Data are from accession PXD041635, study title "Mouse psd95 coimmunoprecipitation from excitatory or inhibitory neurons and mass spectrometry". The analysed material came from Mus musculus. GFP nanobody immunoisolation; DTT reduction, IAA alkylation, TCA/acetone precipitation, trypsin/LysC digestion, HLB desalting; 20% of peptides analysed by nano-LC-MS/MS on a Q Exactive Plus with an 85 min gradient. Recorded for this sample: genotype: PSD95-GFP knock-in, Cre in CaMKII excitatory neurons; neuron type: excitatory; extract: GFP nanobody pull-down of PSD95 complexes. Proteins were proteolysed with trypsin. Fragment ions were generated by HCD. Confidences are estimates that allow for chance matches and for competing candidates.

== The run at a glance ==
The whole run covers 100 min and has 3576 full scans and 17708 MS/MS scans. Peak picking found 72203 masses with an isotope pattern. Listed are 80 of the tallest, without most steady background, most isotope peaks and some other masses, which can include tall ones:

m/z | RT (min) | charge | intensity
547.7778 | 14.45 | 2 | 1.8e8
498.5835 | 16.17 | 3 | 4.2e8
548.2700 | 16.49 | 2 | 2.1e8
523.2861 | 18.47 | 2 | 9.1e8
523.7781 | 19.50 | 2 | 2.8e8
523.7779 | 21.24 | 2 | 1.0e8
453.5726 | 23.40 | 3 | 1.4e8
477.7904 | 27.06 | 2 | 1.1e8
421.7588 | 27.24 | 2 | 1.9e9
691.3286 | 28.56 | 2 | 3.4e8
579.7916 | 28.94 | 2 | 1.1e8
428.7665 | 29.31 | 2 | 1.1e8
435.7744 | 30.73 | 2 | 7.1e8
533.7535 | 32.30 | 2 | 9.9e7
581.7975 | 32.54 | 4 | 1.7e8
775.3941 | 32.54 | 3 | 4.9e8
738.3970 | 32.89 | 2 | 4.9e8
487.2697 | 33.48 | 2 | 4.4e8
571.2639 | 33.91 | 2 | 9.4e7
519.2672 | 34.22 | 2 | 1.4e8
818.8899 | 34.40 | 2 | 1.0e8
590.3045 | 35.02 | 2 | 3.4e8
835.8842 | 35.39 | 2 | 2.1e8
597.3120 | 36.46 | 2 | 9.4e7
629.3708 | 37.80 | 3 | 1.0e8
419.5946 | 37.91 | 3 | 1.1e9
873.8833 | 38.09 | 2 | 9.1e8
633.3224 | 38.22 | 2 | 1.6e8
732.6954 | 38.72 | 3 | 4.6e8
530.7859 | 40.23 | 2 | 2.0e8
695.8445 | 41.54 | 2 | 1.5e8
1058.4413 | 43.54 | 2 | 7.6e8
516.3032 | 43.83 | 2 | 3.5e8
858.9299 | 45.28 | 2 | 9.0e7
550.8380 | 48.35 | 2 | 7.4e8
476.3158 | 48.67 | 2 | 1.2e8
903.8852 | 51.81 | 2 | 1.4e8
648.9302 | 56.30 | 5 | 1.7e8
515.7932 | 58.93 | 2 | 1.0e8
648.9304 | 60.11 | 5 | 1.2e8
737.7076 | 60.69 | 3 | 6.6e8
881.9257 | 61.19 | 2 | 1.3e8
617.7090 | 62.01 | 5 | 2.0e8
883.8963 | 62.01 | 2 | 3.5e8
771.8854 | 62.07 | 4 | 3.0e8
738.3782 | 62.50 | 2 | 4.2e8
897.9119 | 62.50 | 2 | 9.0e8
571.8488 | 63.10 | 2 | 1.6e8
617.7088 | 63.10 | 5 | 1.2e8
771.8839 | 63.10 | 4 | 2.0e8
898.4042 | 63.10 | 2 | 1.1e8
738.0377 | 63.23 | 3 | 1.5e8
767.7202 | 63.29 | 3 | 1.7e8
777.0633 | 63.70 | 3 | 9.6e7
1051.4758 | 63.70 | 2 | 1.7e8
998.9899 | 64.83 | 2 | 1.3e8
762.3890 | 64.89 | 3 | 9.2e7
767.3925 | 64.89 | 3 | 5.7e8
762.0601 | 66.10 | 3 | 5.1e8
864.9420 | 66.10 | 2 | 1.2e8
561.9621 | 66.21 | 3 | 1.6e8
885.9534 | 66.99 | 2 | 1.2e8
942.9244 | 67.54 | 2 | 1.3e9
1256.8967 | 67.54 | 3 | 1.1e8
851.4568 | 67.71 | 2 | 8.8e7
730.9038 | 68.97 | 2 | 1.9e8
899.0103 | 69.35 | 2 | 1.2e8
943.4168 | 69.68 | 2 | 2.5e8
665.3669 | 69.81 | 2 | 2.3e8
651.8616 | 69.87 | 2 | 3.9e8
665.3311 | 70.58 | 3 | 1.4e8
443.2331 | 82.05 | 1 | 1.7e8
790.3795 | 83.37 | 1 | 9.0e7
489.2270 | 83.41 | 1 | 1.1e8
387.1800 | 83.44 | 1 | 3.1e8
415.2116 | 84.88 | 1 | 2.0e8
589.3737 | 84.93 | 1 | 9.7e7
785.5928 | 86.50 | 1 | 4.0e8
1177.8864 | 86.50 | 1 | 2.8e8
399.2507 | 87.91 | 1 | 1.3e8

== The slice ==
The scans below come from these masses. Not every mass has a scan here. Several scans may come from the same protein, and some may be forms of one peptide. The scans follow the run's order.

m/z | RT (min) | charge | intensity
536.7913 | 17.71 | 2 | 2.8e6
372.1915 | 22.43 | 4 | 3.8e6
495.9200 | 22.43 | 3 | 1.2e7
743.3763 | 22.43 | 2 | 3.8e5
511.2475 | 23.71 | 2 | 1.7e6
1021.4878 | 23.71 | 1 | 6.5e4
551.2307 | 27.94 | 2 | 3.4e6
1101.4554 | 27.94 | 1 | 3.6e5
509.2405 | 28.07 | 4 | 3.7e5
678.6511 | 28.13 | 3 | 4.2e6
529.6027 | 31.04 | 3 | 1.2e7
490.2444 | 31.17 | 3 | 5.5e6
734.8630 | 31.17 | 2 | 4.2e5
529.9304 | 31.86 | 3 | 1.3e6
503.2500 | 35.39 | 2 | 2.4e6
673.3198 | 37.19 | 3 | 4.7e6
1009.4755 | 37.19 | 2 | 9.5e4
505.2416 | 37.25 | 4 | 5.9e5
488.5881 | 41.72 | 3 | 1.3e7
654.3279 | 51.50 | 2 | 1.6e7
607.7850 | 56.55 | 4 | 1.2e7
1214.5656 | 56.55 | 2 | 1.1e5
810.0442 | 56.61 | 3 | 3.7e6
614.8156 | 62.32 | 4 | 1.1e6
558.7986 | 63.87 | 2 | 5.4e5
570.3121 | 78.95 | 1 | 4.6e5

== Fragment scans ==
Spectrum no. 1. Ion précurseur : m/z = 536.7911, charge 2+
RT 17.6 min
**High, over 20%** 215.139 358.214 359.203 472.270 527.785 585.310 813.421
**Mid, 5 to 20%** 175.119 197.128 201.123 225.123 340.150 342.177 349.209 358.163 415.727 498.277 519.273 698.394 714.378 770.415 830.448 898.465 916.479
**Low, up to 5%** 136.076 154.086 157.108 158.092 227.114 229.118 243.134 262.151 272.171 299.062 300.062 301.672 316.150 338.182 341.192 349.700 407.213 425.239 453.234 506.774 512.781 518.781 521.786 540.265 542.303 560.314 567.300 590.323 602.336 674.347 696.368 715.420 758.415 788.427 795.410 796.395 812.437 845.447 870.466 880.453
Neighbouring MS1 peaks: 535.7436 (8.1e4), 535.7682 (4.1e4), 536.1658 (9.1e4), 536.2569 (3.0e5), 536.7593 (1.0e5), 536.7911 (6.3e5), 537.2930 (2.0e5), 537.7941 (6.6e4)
Fragment ions:
y1+ +R	175.12
y2+ +S	262.15
y3+ +P	359.20
y5+ +SR	602.34
y5++	301.67
y6+ +L	715.42
y6++	358.21
y7+ +D	830.45
y7++	415.73
y8++ +I	472.27
b2+ +EI	243.13
b3+ +D	358.16
b6+ +LSR	714.38
b8+ +PS	898.47
y1-H2O+	157.11
y1-NH3+	158.09
y3-H2O+	341.19
y3-NH3+	342.18
y4-NH3+	498.28
y5-NH3+	585.31
y6-NH3+	698.39
y6-H2O++	349.21
y6-NH3++	349.70
y7-H2O+	812.44
y7-NH3+	813.42
y7-NH3++	407.21
b2-H2O+	225.12
b3-H2O+	340.15
b4-H2O+	453.23
b5-H2O+	540.27
b6-H2O+	696.37
b8-H2O+	880.45
a2+	215.14
a8+	870.47
p-H2O++	527.79
int(LS)	201.12
int(ID)	229.12
int(DLS)	316.15
Best hit: EIDLSRPSR 99%
Protein: Glutamate receptor ionotropic, NMDA 2A (Grin2a, P35436)

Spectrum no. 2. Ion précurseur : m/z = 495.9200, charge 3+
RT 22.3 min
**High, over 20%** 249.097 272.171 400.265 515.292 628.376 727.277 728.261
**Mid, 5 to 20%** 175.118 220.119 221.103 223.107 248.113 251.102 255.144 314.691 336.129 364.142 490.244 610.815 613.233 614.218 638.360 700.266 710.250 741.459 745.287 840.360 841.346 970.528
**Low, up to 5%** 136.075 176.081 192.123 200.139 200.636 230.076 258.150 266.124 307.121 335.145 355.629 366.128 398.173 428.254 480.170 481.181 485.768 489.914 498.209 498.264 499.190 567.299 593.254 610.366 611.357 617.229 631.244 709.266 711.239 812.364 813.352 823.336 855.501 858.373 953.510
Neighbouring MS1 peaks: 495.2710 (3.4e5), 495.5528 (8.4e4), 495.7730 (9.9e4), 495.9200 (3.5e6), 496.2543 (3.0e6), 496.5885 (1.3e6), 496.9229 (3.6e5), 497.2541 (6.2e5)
Fragment ions:
y1+ +R	175.12
y2+ +P	272.17
y3+ +K	400.27
y3++	200.64
y4+ +D	515.29
y4++	258.15
y5+ +L	628.38
y5++	314.69
y6+ +I	741.46
y7+ +N	855.50
y7++	428.25
y8+ +D	970.53
y8++	485.77
y9++ +Y	567.30
y10++ +S	610.82
b2+ +QH	266.12
b5+ +SYD	631.24
b6+ +N	745.29
b7+ +I	858.37
y2-NH3+	255.14
y3-NH3++	192.12
y4-NH3+	498.26
y5-H2O+	610.37
y8-NH3+	953.51
b2-H2O+	248.11
b2-NH3+	249.10
b3-H2O+	335.15
b3-NH3+	336.13
b4-H2O+	498.21
b4-NH3+	499.19
b5-H2O+	613.23
b5-NH3+	614.22
b5-H2O++	307.12
b6-H2O+	727.28
b6-NH3+	728.26
b6-H2O++	364.14
b7-H2O+	840.36
b7-NH3+	841.35
p-H2O+++	489.91
p-NH3+++	490.24
int(SY-CO)	223.11
int(DN)	230.08
int(SY)	251.10
int(SYD)	366.13
int(SYDN)	480.17
immonium Y	136.08
Best hit: QHSYDNILDKPR 99%
Protein: Glutamate receptor ionotropic, NMDA 2A (Grin2a, P35436)

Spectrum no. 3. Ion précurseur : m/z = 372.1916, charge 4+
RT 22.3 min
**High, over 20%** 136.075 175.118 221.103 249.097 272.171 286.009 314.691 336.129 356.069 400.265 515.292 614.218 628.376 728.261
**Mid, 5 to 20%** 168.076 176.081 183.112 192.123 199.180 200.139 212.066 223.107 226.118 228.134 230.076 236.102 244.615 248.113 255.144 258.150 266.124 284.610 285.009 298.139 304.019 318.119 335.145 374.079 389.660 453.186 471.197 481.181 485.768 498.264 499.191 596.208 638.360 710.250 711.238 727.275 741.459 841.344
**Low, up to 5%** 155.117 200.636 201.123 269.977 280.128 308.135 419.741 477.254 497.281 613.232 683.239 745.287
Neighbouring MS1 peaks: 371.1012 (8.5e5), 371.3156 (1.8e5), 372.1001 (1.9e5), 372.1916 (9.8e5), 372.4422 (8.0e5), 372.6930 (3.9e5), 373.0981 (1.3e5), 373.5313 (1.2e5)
The same neutral mass as scan 2, in a different charge state and at about the same time. Recurring here: scan 2's y3+, y3++, y4+, y4++, y5+, y5++, y6+ and y8++.
Fragment ions:
y1+ +R	175.12
y2+ +P	272.17
y3+ +K	400.27
y3++	200.64
y4+ +D	515.29
y4++	258.15
y5+ +L	628.38
y5++	314.69
y6+ +I	741.46
y8++ +DN	485.77
b2+ +QH	266.12
b6+	745.29
y2-NH3+	255.14
y3-NH3++	192.12
y4-H2O+	497.28
y4-NH3+	498.26
y7-NH3++	419.74
y8-NH3++	477.25
b2-H2O+	248.11
b2-NH3+	249.10
b3-H2O+	335.15
b3-NH3+	336.13
b3-H2O++	168.08
b4-NH3+	499.19
b5-H2O+	613.23
b5-NH3+	614.22
b6-H2O+	727.28
b6-NH3+	728.26
b7-NH3+	841.34
int(NI-CO)	200.14
int(NI)	228.13
int(DN)	230.08
immonium Y	136.08
Best hit: QHSYDNILDKPR 99%
Protein: Glutamate receptor ionotropic, NMDA 2A (Grin2a, P35436)

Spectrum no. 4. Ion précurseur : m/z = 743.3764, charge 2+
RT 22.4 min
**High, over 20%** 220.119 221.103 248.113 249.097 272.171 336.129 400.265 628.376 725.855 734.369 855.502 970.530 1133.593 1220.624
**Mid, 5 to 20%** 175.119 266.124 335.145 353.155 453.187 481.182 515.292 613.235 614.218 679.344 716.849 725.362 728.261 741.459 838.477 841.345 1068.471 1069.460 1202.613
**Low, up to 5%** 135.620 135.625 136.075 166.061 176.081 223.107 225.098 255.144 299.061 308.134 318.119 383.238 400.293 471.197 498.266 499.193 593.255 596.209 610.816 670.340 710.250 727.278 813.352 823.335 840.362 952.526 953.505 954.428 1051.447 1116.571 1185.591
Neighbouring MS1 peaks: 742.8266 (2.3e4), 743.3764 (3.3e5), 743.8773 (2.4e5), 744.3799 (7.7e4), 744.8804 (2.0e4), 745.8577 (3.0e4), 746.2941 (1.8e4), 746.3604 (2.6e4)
Same neutral mass as scan 2, at another charge and at about the same time. The peaks in common include that scan's y2+, y3+, y4+, y5+, y6+, y7+, y8+ and y10++.
Fragment ions:
y1+ +R	175.12
y2+ +P	272.17
y3+ +K	400.27
y4+ +D	515.29
y5+ +L	628.38
y6+ +I	741.46
y7+ +N	855.50
y8+ +D	970.53
y9+ +Y	1133.59
y10+ +S	1220.62
y10++	610.82
y11++ +H	679.34
b2+ +QH	266.12
b3+ +S	353.16
y2-NH3+	255.14
y3-NH3+	383.24
y4-NH3+	498.27
y7-NH3+	838.48
y8-H2O+	952.53
y8-NH3+	953.51
y9-NH3+	1116.57
y10-H2O+	1202.61
y11-H2O++	670.34
b2-H2O+	248.11
b2-NH3+	249.10
b3-H2O+	335.15
b3-NH3+	336.13
b4-NH3+	499.19
b5-H2O+	613.24
b5-NH3+	614.22
b6-H2O+	727.28
b6-NH3+	728.26
b7-H2O+	840.36
b7-NH3+	841.35
b8-NH3+	954.43
b9-H2O+	1068.47
b9-NH3+	1069.46
p-H2O++	734.37
int(HS)	225.10
immonium Y	136.08
Best hit: QHSYDNILDKPR 99%
Protein: Glutamate receptor ionotropic, NMDA 2A (Grin2a, P35436)

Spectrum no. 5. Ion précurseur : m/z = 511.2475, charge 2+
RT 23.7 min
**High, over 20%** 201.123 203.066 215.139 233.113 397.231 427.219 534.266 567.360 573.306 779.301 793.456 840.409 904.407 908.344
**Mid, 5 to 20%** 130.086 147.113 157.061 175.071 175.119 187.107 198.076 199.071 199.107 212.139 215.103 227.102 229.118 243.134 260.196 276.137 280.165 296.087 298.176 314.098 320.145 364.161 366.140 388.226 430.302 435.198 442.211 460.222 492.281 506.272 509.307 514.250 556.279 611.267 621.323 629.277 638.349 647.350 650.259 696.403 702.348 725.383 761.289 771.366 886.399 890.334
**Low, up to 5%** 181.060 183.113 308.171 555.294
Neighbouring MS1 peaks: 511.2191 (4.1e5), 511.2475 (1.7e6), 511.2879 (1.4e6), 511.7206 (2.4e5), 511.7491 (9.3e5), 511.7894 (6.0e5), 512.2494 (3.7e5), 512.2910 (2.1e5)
Fragment ions:
y2+ +DV	233.11
y3+ +S	320.15
b2+ +KM(ox)	276.14
b4+ +PS	460.22
b5+ +I	573.31
b6+ +E	702.35
b8+ +SD	904.41
y2-H2O+	215.10
b2-CH4SO+	212.14
b4-H2O+	442.21
b5-CH4SO+	509.31
b5-H2O+	555.29
b5-NH3+	556.28
b6-CH4SO+	638.35
b7-CH4SO+	725.38
b7-H2O+	771.37
b8-CH4SO+	840.41
b8-H2O+	886.40
Best hit: KM(ox)PSIESDV 99%
Protein: Glutamate receptor ionotropic, NMDA 2A (Grin2a, P35436)
Probably co-isolated: DLPEHAVLK (2+, m/z 511.29): y1+ 147.11, b2+ 229.12, y2+ 260.20, y4+ 430.30, y5+ 567.36, y6+ 696.40, y7+ 793.46

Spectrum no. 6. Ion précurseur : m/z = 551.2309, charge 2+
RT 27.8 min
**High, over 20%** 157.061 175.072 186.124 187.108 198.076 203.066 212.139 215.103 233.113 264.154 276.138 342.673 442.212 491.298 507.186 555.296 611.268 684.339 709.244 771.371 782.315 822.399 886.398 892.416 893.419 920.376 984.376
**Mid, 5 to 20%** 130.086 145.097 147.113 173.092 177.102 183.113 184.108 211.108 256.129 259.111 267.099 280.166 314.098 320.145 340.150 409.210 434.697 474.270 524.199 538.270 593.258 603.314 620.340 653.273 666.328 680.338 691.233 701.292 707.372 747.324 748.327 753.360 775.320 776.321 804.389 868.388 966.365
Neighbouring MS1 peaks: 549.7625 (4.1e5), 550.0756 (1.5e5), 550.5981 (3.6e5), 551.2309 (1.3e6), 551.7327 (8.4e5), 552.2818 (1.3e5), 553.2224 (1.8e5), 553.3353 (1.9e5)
Compared with scan 5, the neutral mass is about 79.97 Da heavier. Shared peaks include that scan's b2+, y2+ and y3+. Shifted by that mass: that scan's b5+ to 653.27, b6+ to 782.32, b8+ to 984.38.
Fragment ions:
y2+ +DV	233.11
y3+ +S	320.15
b2+ +KM(ox)	276.14
b5+ +PS(ph)I	653.27
b6+ +E	782.32
b8+ +SD	984.38
y2-H2O+	215.10
b2-CH4SO+	212.14
b2-NH3+	259.11
b4-H3PO4+	442.21
b5-H3PO4+	555.30
b6-H3PO4+	684.34
b6-H3PO4++	342.67
b7-H3PO4+	771.37
b8-H3PO4+	886.40
b8-CH4SO+	920.38
b8-H2O+	966.37
int(PS(ph)IE)	507.19
int(PS(ph)IESD)	709.24
Best hit: KM(ox)PS(ph)IESDV 98%
Protein: Glutamate receptor ionotropic, NMDA 2A (Grin2a, P35436)

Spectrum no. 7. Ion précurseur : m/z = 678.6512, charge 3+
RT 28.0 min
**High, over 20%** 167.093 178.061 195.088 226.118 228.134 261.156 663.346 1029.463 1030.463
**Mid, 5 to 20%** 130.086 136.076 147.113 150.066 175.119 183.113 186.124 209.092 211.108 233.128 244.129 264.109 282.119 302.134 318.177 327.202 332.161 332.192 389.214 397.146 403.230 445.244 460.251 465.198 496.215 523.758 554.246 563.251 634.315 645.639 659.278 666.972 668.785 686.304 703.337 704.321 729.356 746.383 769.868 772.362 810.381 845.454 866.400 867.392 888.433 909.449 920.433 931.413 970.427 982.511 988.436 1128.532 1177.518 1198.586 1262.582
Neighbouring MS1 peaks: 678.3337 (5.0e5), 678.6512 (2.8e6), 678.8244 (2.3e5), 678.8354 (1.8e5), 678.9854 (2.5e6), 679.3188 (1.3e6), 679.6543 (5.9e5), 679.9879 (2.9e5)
Fragment ions:
y1+ +K	147.11
y2+ +N	261.16
y3+ +A	332.19
y4+ +A	403.23
y6+ +PY	663.35
y7+ +M(ox)	810.38
y8+ +V	909.45
y9++ +H	523.76
y11+ +SE	1262.58
y13++ +YI	769.87
y16++ +SDV	920.43
b2+ +GH	195.09
b3+ +S	282.12
b4+ +D	397.15
b5+ +V	496.22
b6+ +Y	659.28
b7+ +I	772.36
b9+ +SE	988.44
b10++ +H	563.25
b12++ +VM(ox)	686.30
y1-NH3+	130.09
y2-NH3+	244.13
y7-CH4SO+	746.38
y8-CH4SO+	845.45
y9-CH4SO+	982.51
y11-CH4SO+	1198.59
y16-CH4SO++	888.43
b3-H2O+	264.11
b9-H2O+	970.43
b10-H2O++	554.25
a2+	167.09
int(SDV)	302.13
int(PYA)	332.16
int(SDVY)	465.20
immonium Y	136.08
Best hit: GHSDVYISEHVM(ox)PYAANK 99%
Protein: Glutamate receptor ionotropic, NMDA 2A (Grin2a, P35436)
Probably co-isolated: INVYYNEAAGNK (2+, m/z 678.33): b2+ 228.13, y3+ 318.18, b3+ 327.20, y4+ 389.21, y5+ 460.25, y7+ 703.34, y8+ 866.40, y9+ 1029.46, y10+ 1128.53

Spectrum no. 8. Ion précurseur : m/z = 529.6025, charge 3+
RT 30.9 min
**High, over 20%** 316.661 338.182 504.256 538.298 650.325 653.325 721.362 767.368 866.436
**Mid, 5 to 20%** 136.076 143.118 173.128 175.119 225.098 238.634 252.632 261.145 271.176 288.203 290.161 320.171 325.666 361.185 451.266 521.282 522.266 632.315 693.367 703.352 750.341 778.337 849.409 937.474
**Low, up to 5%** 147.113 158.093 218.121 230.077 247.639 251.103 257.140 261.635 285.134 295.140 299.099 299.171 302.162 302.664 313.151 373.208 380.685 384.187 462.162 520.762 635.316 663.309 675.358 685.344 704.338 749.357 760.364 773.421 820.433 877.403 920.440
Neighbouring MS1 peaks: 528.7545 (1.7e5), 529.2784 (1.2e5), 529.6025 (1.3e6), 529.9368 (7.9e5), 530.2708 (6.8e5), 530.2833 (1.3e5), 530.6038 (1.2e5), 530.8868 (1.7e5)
Fragment ions:
y1+ +R	175.12
y2+ +L	288.20
y3+ +Y	451.27
y4+ +S	538.30
y5+ +D	653.33
y6+ +N	767.37
y6++	384.19
y7+ +V	866.44
y8+ +A	937.47
b2+ +HS	225.10
b3+ +L	338.18
b4++ +P	218.12
b5+ +S	522.27
b5++	261.64
b6+ +Q	650.33
b6++	325.67
b7+ +A	721.36
b7++	361.19
b8+ +V	820.43
y1-NH3+	158.09
y2-NH3+	271.18
y5-H2O+	635.32
y6-H2O+	749.36
y6-NH3+	750.34
y7-NH3+	849.41
y8-NH3+	920.44
b3-H2O+	320.17
b5-H2O+	504.26
b5-H2O++	252.63
b6-H2O+	632.32
b6-H2O++	316.66
b7-H2O+	703.35
b7-NH3+	704.34
a7+	693.37
int(ND)	230.08
int(SY)	251.10
int(PSQ-H2O)	295.14
int(QAV)	299.17
int(PSQ)	313.15
immonium Y	136.08
Best hit: HSLPSQAVNDSYLR 99%
Protein: Glutamate receptor ionotropic, NMDA 2A (Grin2a, P35436)

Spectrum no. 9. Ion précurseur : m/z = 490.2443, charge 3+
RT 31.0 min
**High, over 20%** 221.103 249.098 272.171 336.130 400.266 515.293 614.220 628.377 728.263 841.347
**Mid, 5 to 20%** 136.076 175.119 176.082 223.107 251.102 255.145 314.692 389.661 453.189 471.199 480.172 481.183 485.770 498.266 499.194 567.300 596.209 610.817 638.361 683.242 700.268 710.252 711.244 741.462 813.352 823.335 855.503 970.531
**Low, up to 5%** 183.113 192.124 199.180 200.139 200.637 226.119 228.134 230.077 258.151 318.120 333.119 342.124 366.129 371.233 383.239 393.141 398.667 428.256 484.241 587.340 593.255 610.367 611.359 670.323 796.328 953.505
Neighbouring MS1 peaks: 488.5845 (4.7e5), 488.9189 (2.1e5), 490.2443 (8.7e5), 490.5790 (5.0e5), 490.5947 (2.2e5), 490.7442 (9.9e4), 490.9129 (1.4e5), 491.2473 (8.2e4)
Relative to scan 3, this peptide measures about 17.03 Da lighter. The peaks in common include scan 3's y3+, y3++, y4+, y4++, y5+, y5++, y6+ and y8++. Moved by the same mass: scan 3's b2+ to 249.10, b6+ to 728.26.
Fragment ions:
y1+ +R	175.12
y2+ +P	272.17
y3+ +K	400.27
y3++	200.64
y4+ +D	515.29
y4++	258.15
y5+ +L	628.38
y5++	314.69
y6+ +I	741.46
y6++	371.23
y7+ +N	855.50
y7++	428.26
y8+ +D	970.53
y8++	485.77
y9++ +Y	567.30
y10++ +S	610.82
b2+ +(pyro)-QH	249.10
b3+ +S	336.13
b4+ +Y	499.19
b5+ +D	614.22
b6+ +N	728.26
b7+ +I	841.35
y2-NH3+	255.15
y3-NH3+	383.24
y3-NH3++	192.12
y4-NH3+	498.27
y5-H2O+	610.37
y8-NH3+	953.51
b3-H2O+	318.12
b4-H2O+	481.18
b5-H2O+	596.21
b6-H2O+	710.25
b7-H2O+	823.34
a2+	221.10
a4+	471.20
a6+	700.27
a7+	813.35
p-H2O+++	484.24
int(NI-CO)	200.14
int(SY-CO)	223.11
int(NI)	228.13
int(DN)	230.08
int(SY)	251.10
int(SYD)	366.13
int(YDN)	393.14
int(SYDN)	480.17
immonium Y	136.08
Best hit: (pyro)-QHSYDNILDKPR 99%
Protein: Glutamate receptor ionotropic, NMDA 2A (Grin2a, P35436)

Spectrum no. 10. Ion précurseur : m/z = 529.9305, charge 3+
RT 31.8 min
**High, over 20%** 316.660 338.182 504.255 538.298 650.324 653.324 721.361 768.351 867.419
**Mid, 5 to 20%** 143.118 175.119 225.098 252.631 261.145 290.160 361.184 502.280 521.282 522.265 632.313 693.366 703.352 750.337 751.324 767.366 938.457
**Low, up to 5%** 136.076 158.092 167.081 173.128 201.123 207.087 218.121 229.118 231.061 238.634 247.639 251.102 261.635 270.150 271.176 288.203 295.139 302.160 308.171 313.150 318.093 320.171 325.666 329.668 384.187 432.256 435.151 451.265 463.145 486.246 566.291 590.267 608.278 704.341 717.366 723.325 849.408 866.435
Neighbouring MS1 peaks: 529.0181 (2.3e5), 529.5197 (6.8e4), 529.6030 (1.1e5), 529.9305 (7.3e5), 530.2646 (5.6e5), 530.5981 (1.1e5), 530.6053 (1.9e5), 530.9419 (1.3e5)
Relative to scan 8, this peptide measures about 0.98 Da heavier. Recurring here: scan 8's b6++, b7+, b7++, y1+, y2+, y3+, y4+ and y5+. Shifted by that mass: scan 8's y6+ to 768.35, y7+ to 867.42, y8+ to 938.46.
Fragment ions:
y1+ +R	175.12
y2+ +L	288.20
y3+ +Y	451.27
y4+ +S	538.30
y5+ +D	653.32
y6+ +N(deam)	768.35
y7+ +V	867.42
y8+ +A	938.46
b2+ +HS	225.10
b3+ +L	338.18
b4++ +P	218.12
b5+ +S	522.27
b5++	261.64
b6+ +Q	650.32
b6++	325.67
b7+ +A	721.36
b7++	361.18
y1-NH3+	158.09
y2-NH3+	271.18
y6-H2O+	750.34
y6-NH3+	751.32
y7-H2O+	849.41
b2-H2O+	207.09
b3-H2O+	320.17
b5-H2O+	504.26
b5-H2O++	252.63
b6-H2O+	632.31
b6-H2O++	316.66
b7-H2O+	703.35
b7-NH3+	704.34
a7+	693.37
int(SL-CO)	173.13
int(SL)	201.12
int(N(deam)D)	231.06
int(SY)	251.10
int(PSQ-H2O)	295.14
int(PSQ)	313.15
int(N(deam)DS)	318.09
int(PSQA)	384.19
immonium Y	136.08
Best hit: HSLPSQAVN(deam)DSYLR 99%
Protein: Glutamate receptor ionotropic, NMDA 2A (Grin2a, P35436)

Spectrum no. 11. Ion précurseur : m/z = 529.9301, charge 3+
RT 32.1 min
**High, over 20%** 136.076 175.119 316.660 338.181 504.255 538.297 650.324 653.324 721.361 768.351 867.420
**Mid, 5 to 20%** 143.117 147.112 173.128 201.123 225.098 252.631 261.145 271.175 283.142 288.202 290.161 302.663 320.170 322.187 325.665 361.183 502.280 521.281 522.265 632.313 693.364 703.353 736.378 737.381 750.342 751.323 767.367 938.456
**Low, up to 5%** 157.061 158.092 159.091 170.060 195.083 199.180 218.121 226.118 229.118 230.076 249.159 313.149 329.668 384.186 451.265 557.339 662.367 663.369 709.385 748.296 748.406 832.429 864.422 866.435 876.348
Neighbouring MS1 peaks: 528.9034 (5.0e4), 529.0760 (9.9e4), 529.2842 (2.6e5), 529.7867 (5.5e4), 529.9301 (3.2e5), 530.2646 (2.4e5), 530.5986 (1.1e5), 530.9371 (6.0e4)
Same precursor as scan 10 and at about the same time. Recurring here: that scan's y1+, y2+, y3+, y4+, y5+, y6+, y7+ and y8+.
Fragment ions:
y1+ +R	175.12
y2+ +L	288.20
y3+ +Y	451.27
y4+ +S	538.30
y5+ +D	653.32
y6+ +N(deam)	768.35
y7+ +V	867.42
y8+ +A	938.46
b2+ +HS	225.10
b3+ +L	338.18
b4++ +P	218.12
b5+ +S	522.27
b6+ +Q	650.32
b6++	325.67
b7+ +A	721.36
b7++	361.18
y1-NH3+	158.09
y2-NH3+	271.18
y6-H2O+	750.34
y6-NH3+	751.32
b3-H2O+	320.17
b5-H2O+	504.26
b5-H2O++	252.63
b6-H2O+	632.31
b6-H2O++	316.66
b7-H2O+	703.35
a7+	693.36
int(SL-CO)	173.13
int(SL)	201.12
int(PSQ)	313.15
int(PSQA)	384.19
immonium Y	136.08
Best hit: HSLPSQAVN(deam)DSYLR 99%
Protein: Glutamate receptor ionotropic, NMDA 2A (Grin2a, P35436)

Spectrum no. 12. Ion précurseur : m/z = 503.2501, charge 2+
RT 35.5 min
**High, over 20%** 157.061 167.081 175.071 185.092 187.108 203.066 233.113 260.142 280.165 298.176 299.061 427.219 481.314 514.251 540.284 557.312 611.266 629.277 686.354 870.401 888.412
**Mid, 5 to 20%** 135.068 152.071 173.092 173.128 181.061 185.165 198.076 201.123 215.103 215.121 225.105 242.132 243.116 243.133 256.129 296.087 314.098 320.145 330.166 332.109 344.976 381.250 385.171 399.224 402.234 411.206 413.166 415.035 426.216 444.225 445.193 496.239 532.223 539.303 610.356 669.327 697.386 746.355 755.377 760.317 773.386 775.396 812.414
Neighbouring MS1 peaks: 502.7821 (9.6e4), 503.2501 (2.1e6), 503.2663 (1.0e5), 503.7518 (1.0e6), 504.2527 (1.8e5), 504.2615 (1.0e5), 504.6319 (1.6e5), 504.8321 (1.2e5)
Compared with scan 5, the neutral mass is about 15.99 Da lighter. Recurring here: that scan's y2+ and y3+. Moved by the same mass: scan 5's b2+ to 260.14, b4+ to 444.23, b5+ to 557.31, b6+ to 686.35, b8+ to 888.41.
Fragment ions:
y2+ +DV	233.11
y3+ +S	320.15
y7+	746.36
b2+ +KM	260.14
b4+ +PS	444.23
b5+ +I	557.31
b6+ +E	686.35
b7+ +S	773.39
b8+ +D	888.41
y2-H2O+	215.10
b2-H2O+	242.13
b2-NH3+	243.12
b4-H2O+	426.22
b5-H2O+	539.30
b5-NH3+	540.28
b6-NH3+	669.33
b7-H2O+	755.38
b8-H2O+	870.40
int(PSI-H2O)	280.17
int(PSI)	298.18
int(ESD-H2O)	314.10
int(SIE)	330.17
int(ESD)	332.11
int(PSIE)	427.22
int(IESD)	445.19
int(PSIES)	514.25
int(PSIESD)	629.28
Best hit: KMPSIESDV 99%
Protein: Glutamate receptor ionotropic, NMDA 2A (Grin2a, P35436)

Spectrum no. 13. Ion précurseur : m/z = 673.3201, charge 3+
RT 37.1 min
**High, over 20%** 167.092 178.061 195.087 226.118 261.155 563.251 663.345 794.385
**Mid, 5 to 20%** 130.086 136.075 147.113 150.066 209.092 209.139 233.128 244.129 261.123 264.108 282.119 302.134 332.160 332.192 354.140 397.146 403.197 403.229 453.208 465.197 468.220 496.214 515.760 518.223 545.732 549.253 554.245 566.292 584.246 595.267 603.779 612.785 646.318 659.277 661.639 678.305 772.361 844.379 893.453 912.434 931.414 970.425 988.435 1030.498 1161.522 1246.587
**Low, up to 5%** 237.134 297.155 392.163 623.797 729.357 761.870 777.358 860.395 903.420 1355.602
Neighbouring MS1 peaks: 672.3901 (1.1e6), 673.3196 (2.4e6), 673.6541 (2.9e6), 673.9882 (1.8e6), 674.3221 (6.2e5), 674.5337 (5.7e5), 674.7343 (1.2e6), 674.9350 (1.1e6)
Compared with scan 7, the neutral mass is about 15.99 Da lighter. The peaks in common include scan 7's b7+, b9+, b10++, y1+, y2+, y3+, y4+ and y6+. Shifted by that mass, divided by the ion's charge: scan 7's b12++ to 678.31, y7+ to 794.39, y8+ to 893.45, y9++ to 515.76, y11+ to 1246.59.
Fragment ions:
y1+ +K	147.11
y2+ +N	261.16
y3+ +A	332.19
y4+ +A	403.23
y5+ +Y	566.29
y6+ +P	663.35
y7+ +M	794.39
y8+ +V	893.45
y9++ +H	515.76
y11+ +SE	1246.59
y11++	623.80
y13++ +YI	761.87
y16++ +SDV	912.43
b2+ +GH	195.09
b3+ +S	282.12
b4+ +D	397.15
b5+ +V	496.21
b6+ +Y	659.28
b7+ +I	772.36
b9+ +SE	988.44
b10++ +H	563.25
b11++ +V	612.79
b12+ +M	1355.60
b12++	678.31
y1-NH3+	130.09
y2-NH3+	244.13
y6-NH3+	646.32
y7-NH3+	777.36
y16-H2O++	903.42
b3-H2O+	264.11
b9-H2O+	970.43
b10-H2O++	554.25
b11-H2O++	603.78
a2+	167.09
a5+	468.22
int(HV-CO)	209.14
int(PY-CO)	233.13
int(HV)	237.13
int(PY)	261.12
int(SDV)	302.13
int(PYA)	332.16
int(SEH)	354.14
int(MPY)	392.16
int(PYAA)	403.20
int(SEHV)	453.21
int(SDVY)	465.20
immonium Y	136.08
Best hit: GHSDVYISEHVMPYAANK 99%
Protein: Glutamate receptor ionotropic, NMDA 2A (Grin2a, P35436)

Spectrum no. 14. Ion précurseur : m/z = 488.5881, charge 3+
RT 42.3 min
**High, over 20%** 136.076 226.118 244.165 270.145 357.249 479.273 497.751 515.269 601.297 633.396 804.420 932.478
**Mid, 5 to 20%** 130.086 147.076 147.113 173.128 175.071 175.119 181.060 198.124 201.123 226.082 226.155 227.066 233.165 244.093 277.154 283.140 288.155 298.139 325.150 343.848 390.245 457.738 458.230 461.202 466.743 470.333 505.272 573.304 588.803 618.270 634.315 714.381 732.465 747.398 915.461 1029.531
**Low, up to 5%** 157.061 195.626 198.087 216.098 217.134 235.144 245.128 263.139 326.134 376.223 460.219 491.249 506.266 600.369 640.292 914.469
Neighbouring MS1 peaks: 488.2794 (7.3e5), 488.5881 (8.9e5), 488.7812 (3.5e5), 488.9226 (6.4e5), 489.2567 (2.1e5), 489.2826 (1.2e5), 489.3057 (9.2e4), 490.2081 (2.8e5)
Fragment ions:
y1+ +R	175.12
y3+ +SK	390.25
y3++	195.63
y4+ +D	505.27
y5+ +E	634.32
y6+ +L	747.40
y7+ +G	804.42
y8+ +Q	932.48
y8++	466.74
y9+ +P	1029.53
y9++	515.27
y10++ +F	588.80
b2+ +SS	175.07
b3+ +L	288.16
y8-H2O+	914.47
y8-H2O++	457.74
y8-NH3++	458.23
y9-H2O++	506.27
b2-H2O+	157.06
b3-H2O+	270.15
a2+	147.08
int(SL-CO)	173.13
int(PQ-CO)	198.12
int(SL)	201.12
int(FP-CO)	217.13
int(PQ)	226.12
int(FP)	245.13
int(PQG)	283.14
int(PQGLED)	640.29
Best hit: SSLFPQGLEDSKR 99%
Protein: Glutamate receptor ionotropic, NMDA 2A (Grin2a, P35436)

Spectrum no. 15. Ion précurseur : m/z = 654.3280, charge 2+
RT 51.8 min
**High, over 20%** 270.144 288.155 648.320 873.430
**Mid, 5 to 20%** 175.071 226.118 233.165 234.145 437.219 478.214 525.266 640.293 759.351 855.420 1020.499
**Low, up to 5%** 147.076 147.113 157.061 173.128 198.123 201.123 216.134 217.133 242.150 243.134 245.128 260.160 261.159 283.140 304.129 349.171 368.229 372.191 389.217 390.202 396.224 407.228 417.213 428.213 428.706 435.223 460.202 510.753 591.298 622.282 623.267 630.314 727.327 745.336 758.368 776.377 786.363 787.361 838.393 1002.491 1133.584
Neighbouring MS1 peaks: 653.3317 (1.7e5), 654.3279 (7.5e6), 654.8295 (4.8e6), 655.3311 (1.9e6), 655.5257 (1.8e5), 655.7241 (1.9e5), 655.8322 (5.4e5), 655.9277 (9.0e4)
Relative to scan 14, the neutral mass is about 156.10 Da lighter. Shared peaks include that scan's b2+ and b3+. Moved by the same mass: that scan's y3+ to 234.15 (y2+ here), y4+ to 349.17 (y3+ here), y5+ to 478.21 (y4+ here), y6+ to 591.30 (y5+ here), y7+ to 648.32 (y6+ here).
Fragment ions:
y1+ +K	147.11
y2+ +S	234.15
y3+ +D	349.17
y4+ +E	478.21
y5+ +L	591.30
y6+ +G	648.32
y7+ +Q	776.38
y8+ +P	873.43
y8++	437.22
y9+ +F	1020.50
y9++	510.75
y10+ +L	1133.58
b2+ +SS	175.07
b3+ +L	288.16
b4+ +F	435.22
y2-H2O+	216.13
y4-H2O+	460.20
y6-H2O+	630.31
y7-H2O+	758.37
y7-NH3+	759.35
y8-H2O+	855.42
y8-H2O++	428.21
y8-NH3++	428.71
y9-H2O+	1002.49
b2-H2O+	157.06
b3-H2O+	270.14
b4-H2O+	417.21
a2+	147.08
a3+	260.16
a4+	407.23
int(SL-CO)	173.13
int(PQ-CO)	198.12
int(SL)	201.12
int(FP-CO)	217.13
int(PQ)	226.12
int(LF-CO)	233.17
int(LE)	243.13
int(FP)	245.13
int(LF)	261.16
int(PQG)	283.14
int(PQGL)	396.22
int(PQGLE)	525.27
int(PQGLED)	640.29
Best hit: SSLFPQGLEDSK 99%
Protein: Glutamate receptor ionotropic, NMDA 2A (Grin2a, P35436)

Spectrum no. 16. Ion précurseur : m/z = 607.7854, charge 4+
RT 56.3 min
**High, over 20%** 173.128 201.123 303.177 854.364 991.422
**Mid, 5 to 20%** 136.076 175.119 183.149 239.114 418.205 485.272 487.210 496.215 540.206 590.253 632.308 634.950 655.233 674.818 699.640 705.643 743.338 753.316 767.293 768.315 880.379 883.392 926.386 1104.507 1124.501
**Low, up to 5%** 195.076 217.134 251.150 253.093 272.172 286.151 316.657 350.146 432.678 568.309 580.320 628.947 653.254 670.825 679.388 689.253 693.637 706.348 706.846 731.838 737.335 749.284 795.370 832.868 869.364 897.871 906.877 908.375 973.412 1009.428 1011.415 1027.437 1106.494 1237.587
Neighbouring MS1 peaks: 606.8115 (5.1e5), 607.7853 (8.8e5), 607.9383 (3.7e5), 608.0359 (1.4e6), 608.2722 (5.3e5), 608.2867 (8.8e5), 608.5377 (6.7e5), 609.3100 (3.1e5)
Fragment ions:
y1+ +R	175.12
y2+ +Q	303.18
y3+ +D	418.21
y5+ +GD	590.25
y6+ +Y	753.32
y7+ +T	854.36
y8+ +H	991.42
y8++	496.22
y9+ +L	1104.51
y11++ +PF	674.82
y12++ +N	731.84
y14++ +SD	832.87
y15++ +T	883.39
y16+++ +H	634.95
y17++ +D	1009.43
y18+++ +P	705.64
y19+++ +L	743.34
b2+ +SL	201.12
y2-NH3+	286.15
y8-H2O+	973.41
y8-H2O++	487.21
a2+	173.13
int(HT)	239.11
int(LH)	251.15
int(DH)	253.09
int(PDH)	350.15
int(PDHTSD)	653.25
immonium Y	136.08
Best hit: SLLPDHTSDNPFLHTYGDDQR 99%
Protein: Glutamate receptor ionotropic, NMDA 2A (Grin2a, P35436)

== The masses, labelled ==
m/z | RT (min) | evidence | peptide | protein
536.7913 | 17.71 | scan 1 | EIDLSRPSR | Grin2a
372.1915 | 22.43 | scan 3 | QHSYDNILDKPR | Grin2a
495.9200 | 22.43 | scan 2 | QHSYDNILDKPR | Grin2a
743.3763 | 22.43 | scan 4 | QHSYDNILDKPR | Grin2a
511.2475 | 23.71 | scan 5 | KM(ox)PSIESDV | Grin2a
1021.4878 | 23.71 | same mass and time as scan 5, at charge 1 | KM(ox)PSIESDV | Grin2a
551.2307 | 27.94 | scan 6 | KM(ox)PS(ph)IESDV | Grin2a
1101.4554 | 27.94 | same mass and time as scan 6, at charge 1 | KM(ox)PS(ph)IESDV | Grin2a
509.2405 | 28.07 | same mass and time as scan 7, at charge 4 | GHSDVYISEHVM(ox)PYAANK | Grin2a
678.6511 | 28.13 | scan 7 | GHSDVYISEHVM(ox)PYAANK | Grin2a
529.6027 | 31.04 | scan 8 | HSLPSQAVNDSYLR | Grin2a
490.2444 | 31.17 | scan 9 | (pyro)-QHSYDNILDKPR | Grin2a
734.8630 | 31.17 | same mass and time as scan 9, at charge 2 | (pyro)-QHSYDNILDKPR | Grin2a
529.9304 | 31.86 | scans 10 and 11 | HSLPSQAVN(deam)DSYLR | Grin2a
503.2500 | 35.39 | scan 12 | KMPSIESDV | Grin2a
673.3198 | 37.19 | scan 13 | GHSDVYISEHVMPYAANK | Grin2a
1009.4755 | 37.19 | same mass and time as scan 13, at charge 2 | GHSDVYISEHVMPYAANK | Grin2a
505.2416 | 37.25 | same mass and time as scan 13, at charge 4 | GHSDVYISEHVMPYAANK | Grin2a
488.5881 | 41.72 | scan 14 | SSLFPQGLEDSKR | Grin2a
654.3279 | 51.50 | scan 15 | SSLFPQGLEDSK | Grin2a
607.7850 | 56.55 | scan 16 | SLLPDHTSDNPFLHTYGDDQR | Grin2a
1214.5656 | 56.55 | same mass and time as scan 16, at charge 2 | SLLPDHTSDNPFLHTYGDDQR | Grin2a
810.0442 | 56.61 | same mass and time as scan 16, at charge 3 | SLLPDHTSDNPFLHTYGDDQR | Grin2a
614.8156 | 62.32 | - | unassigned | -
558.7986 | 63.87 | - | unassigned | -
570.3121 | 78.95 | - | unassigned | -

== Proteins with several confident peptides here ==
- Scans 1, 2, 3, 4, 5, 6, 7, 8, 9, 10, 11, 12, 13, 14, 15 and 16: 8 peptides of Glutamate receptor ionotropic, NMDA 2A (Grin2a, P35436). These scans cover residues 1289-1309, 1341-1353, 1356-1376, 1389-1402, 1418-1435 and 1456-1464 of its 1464 residues.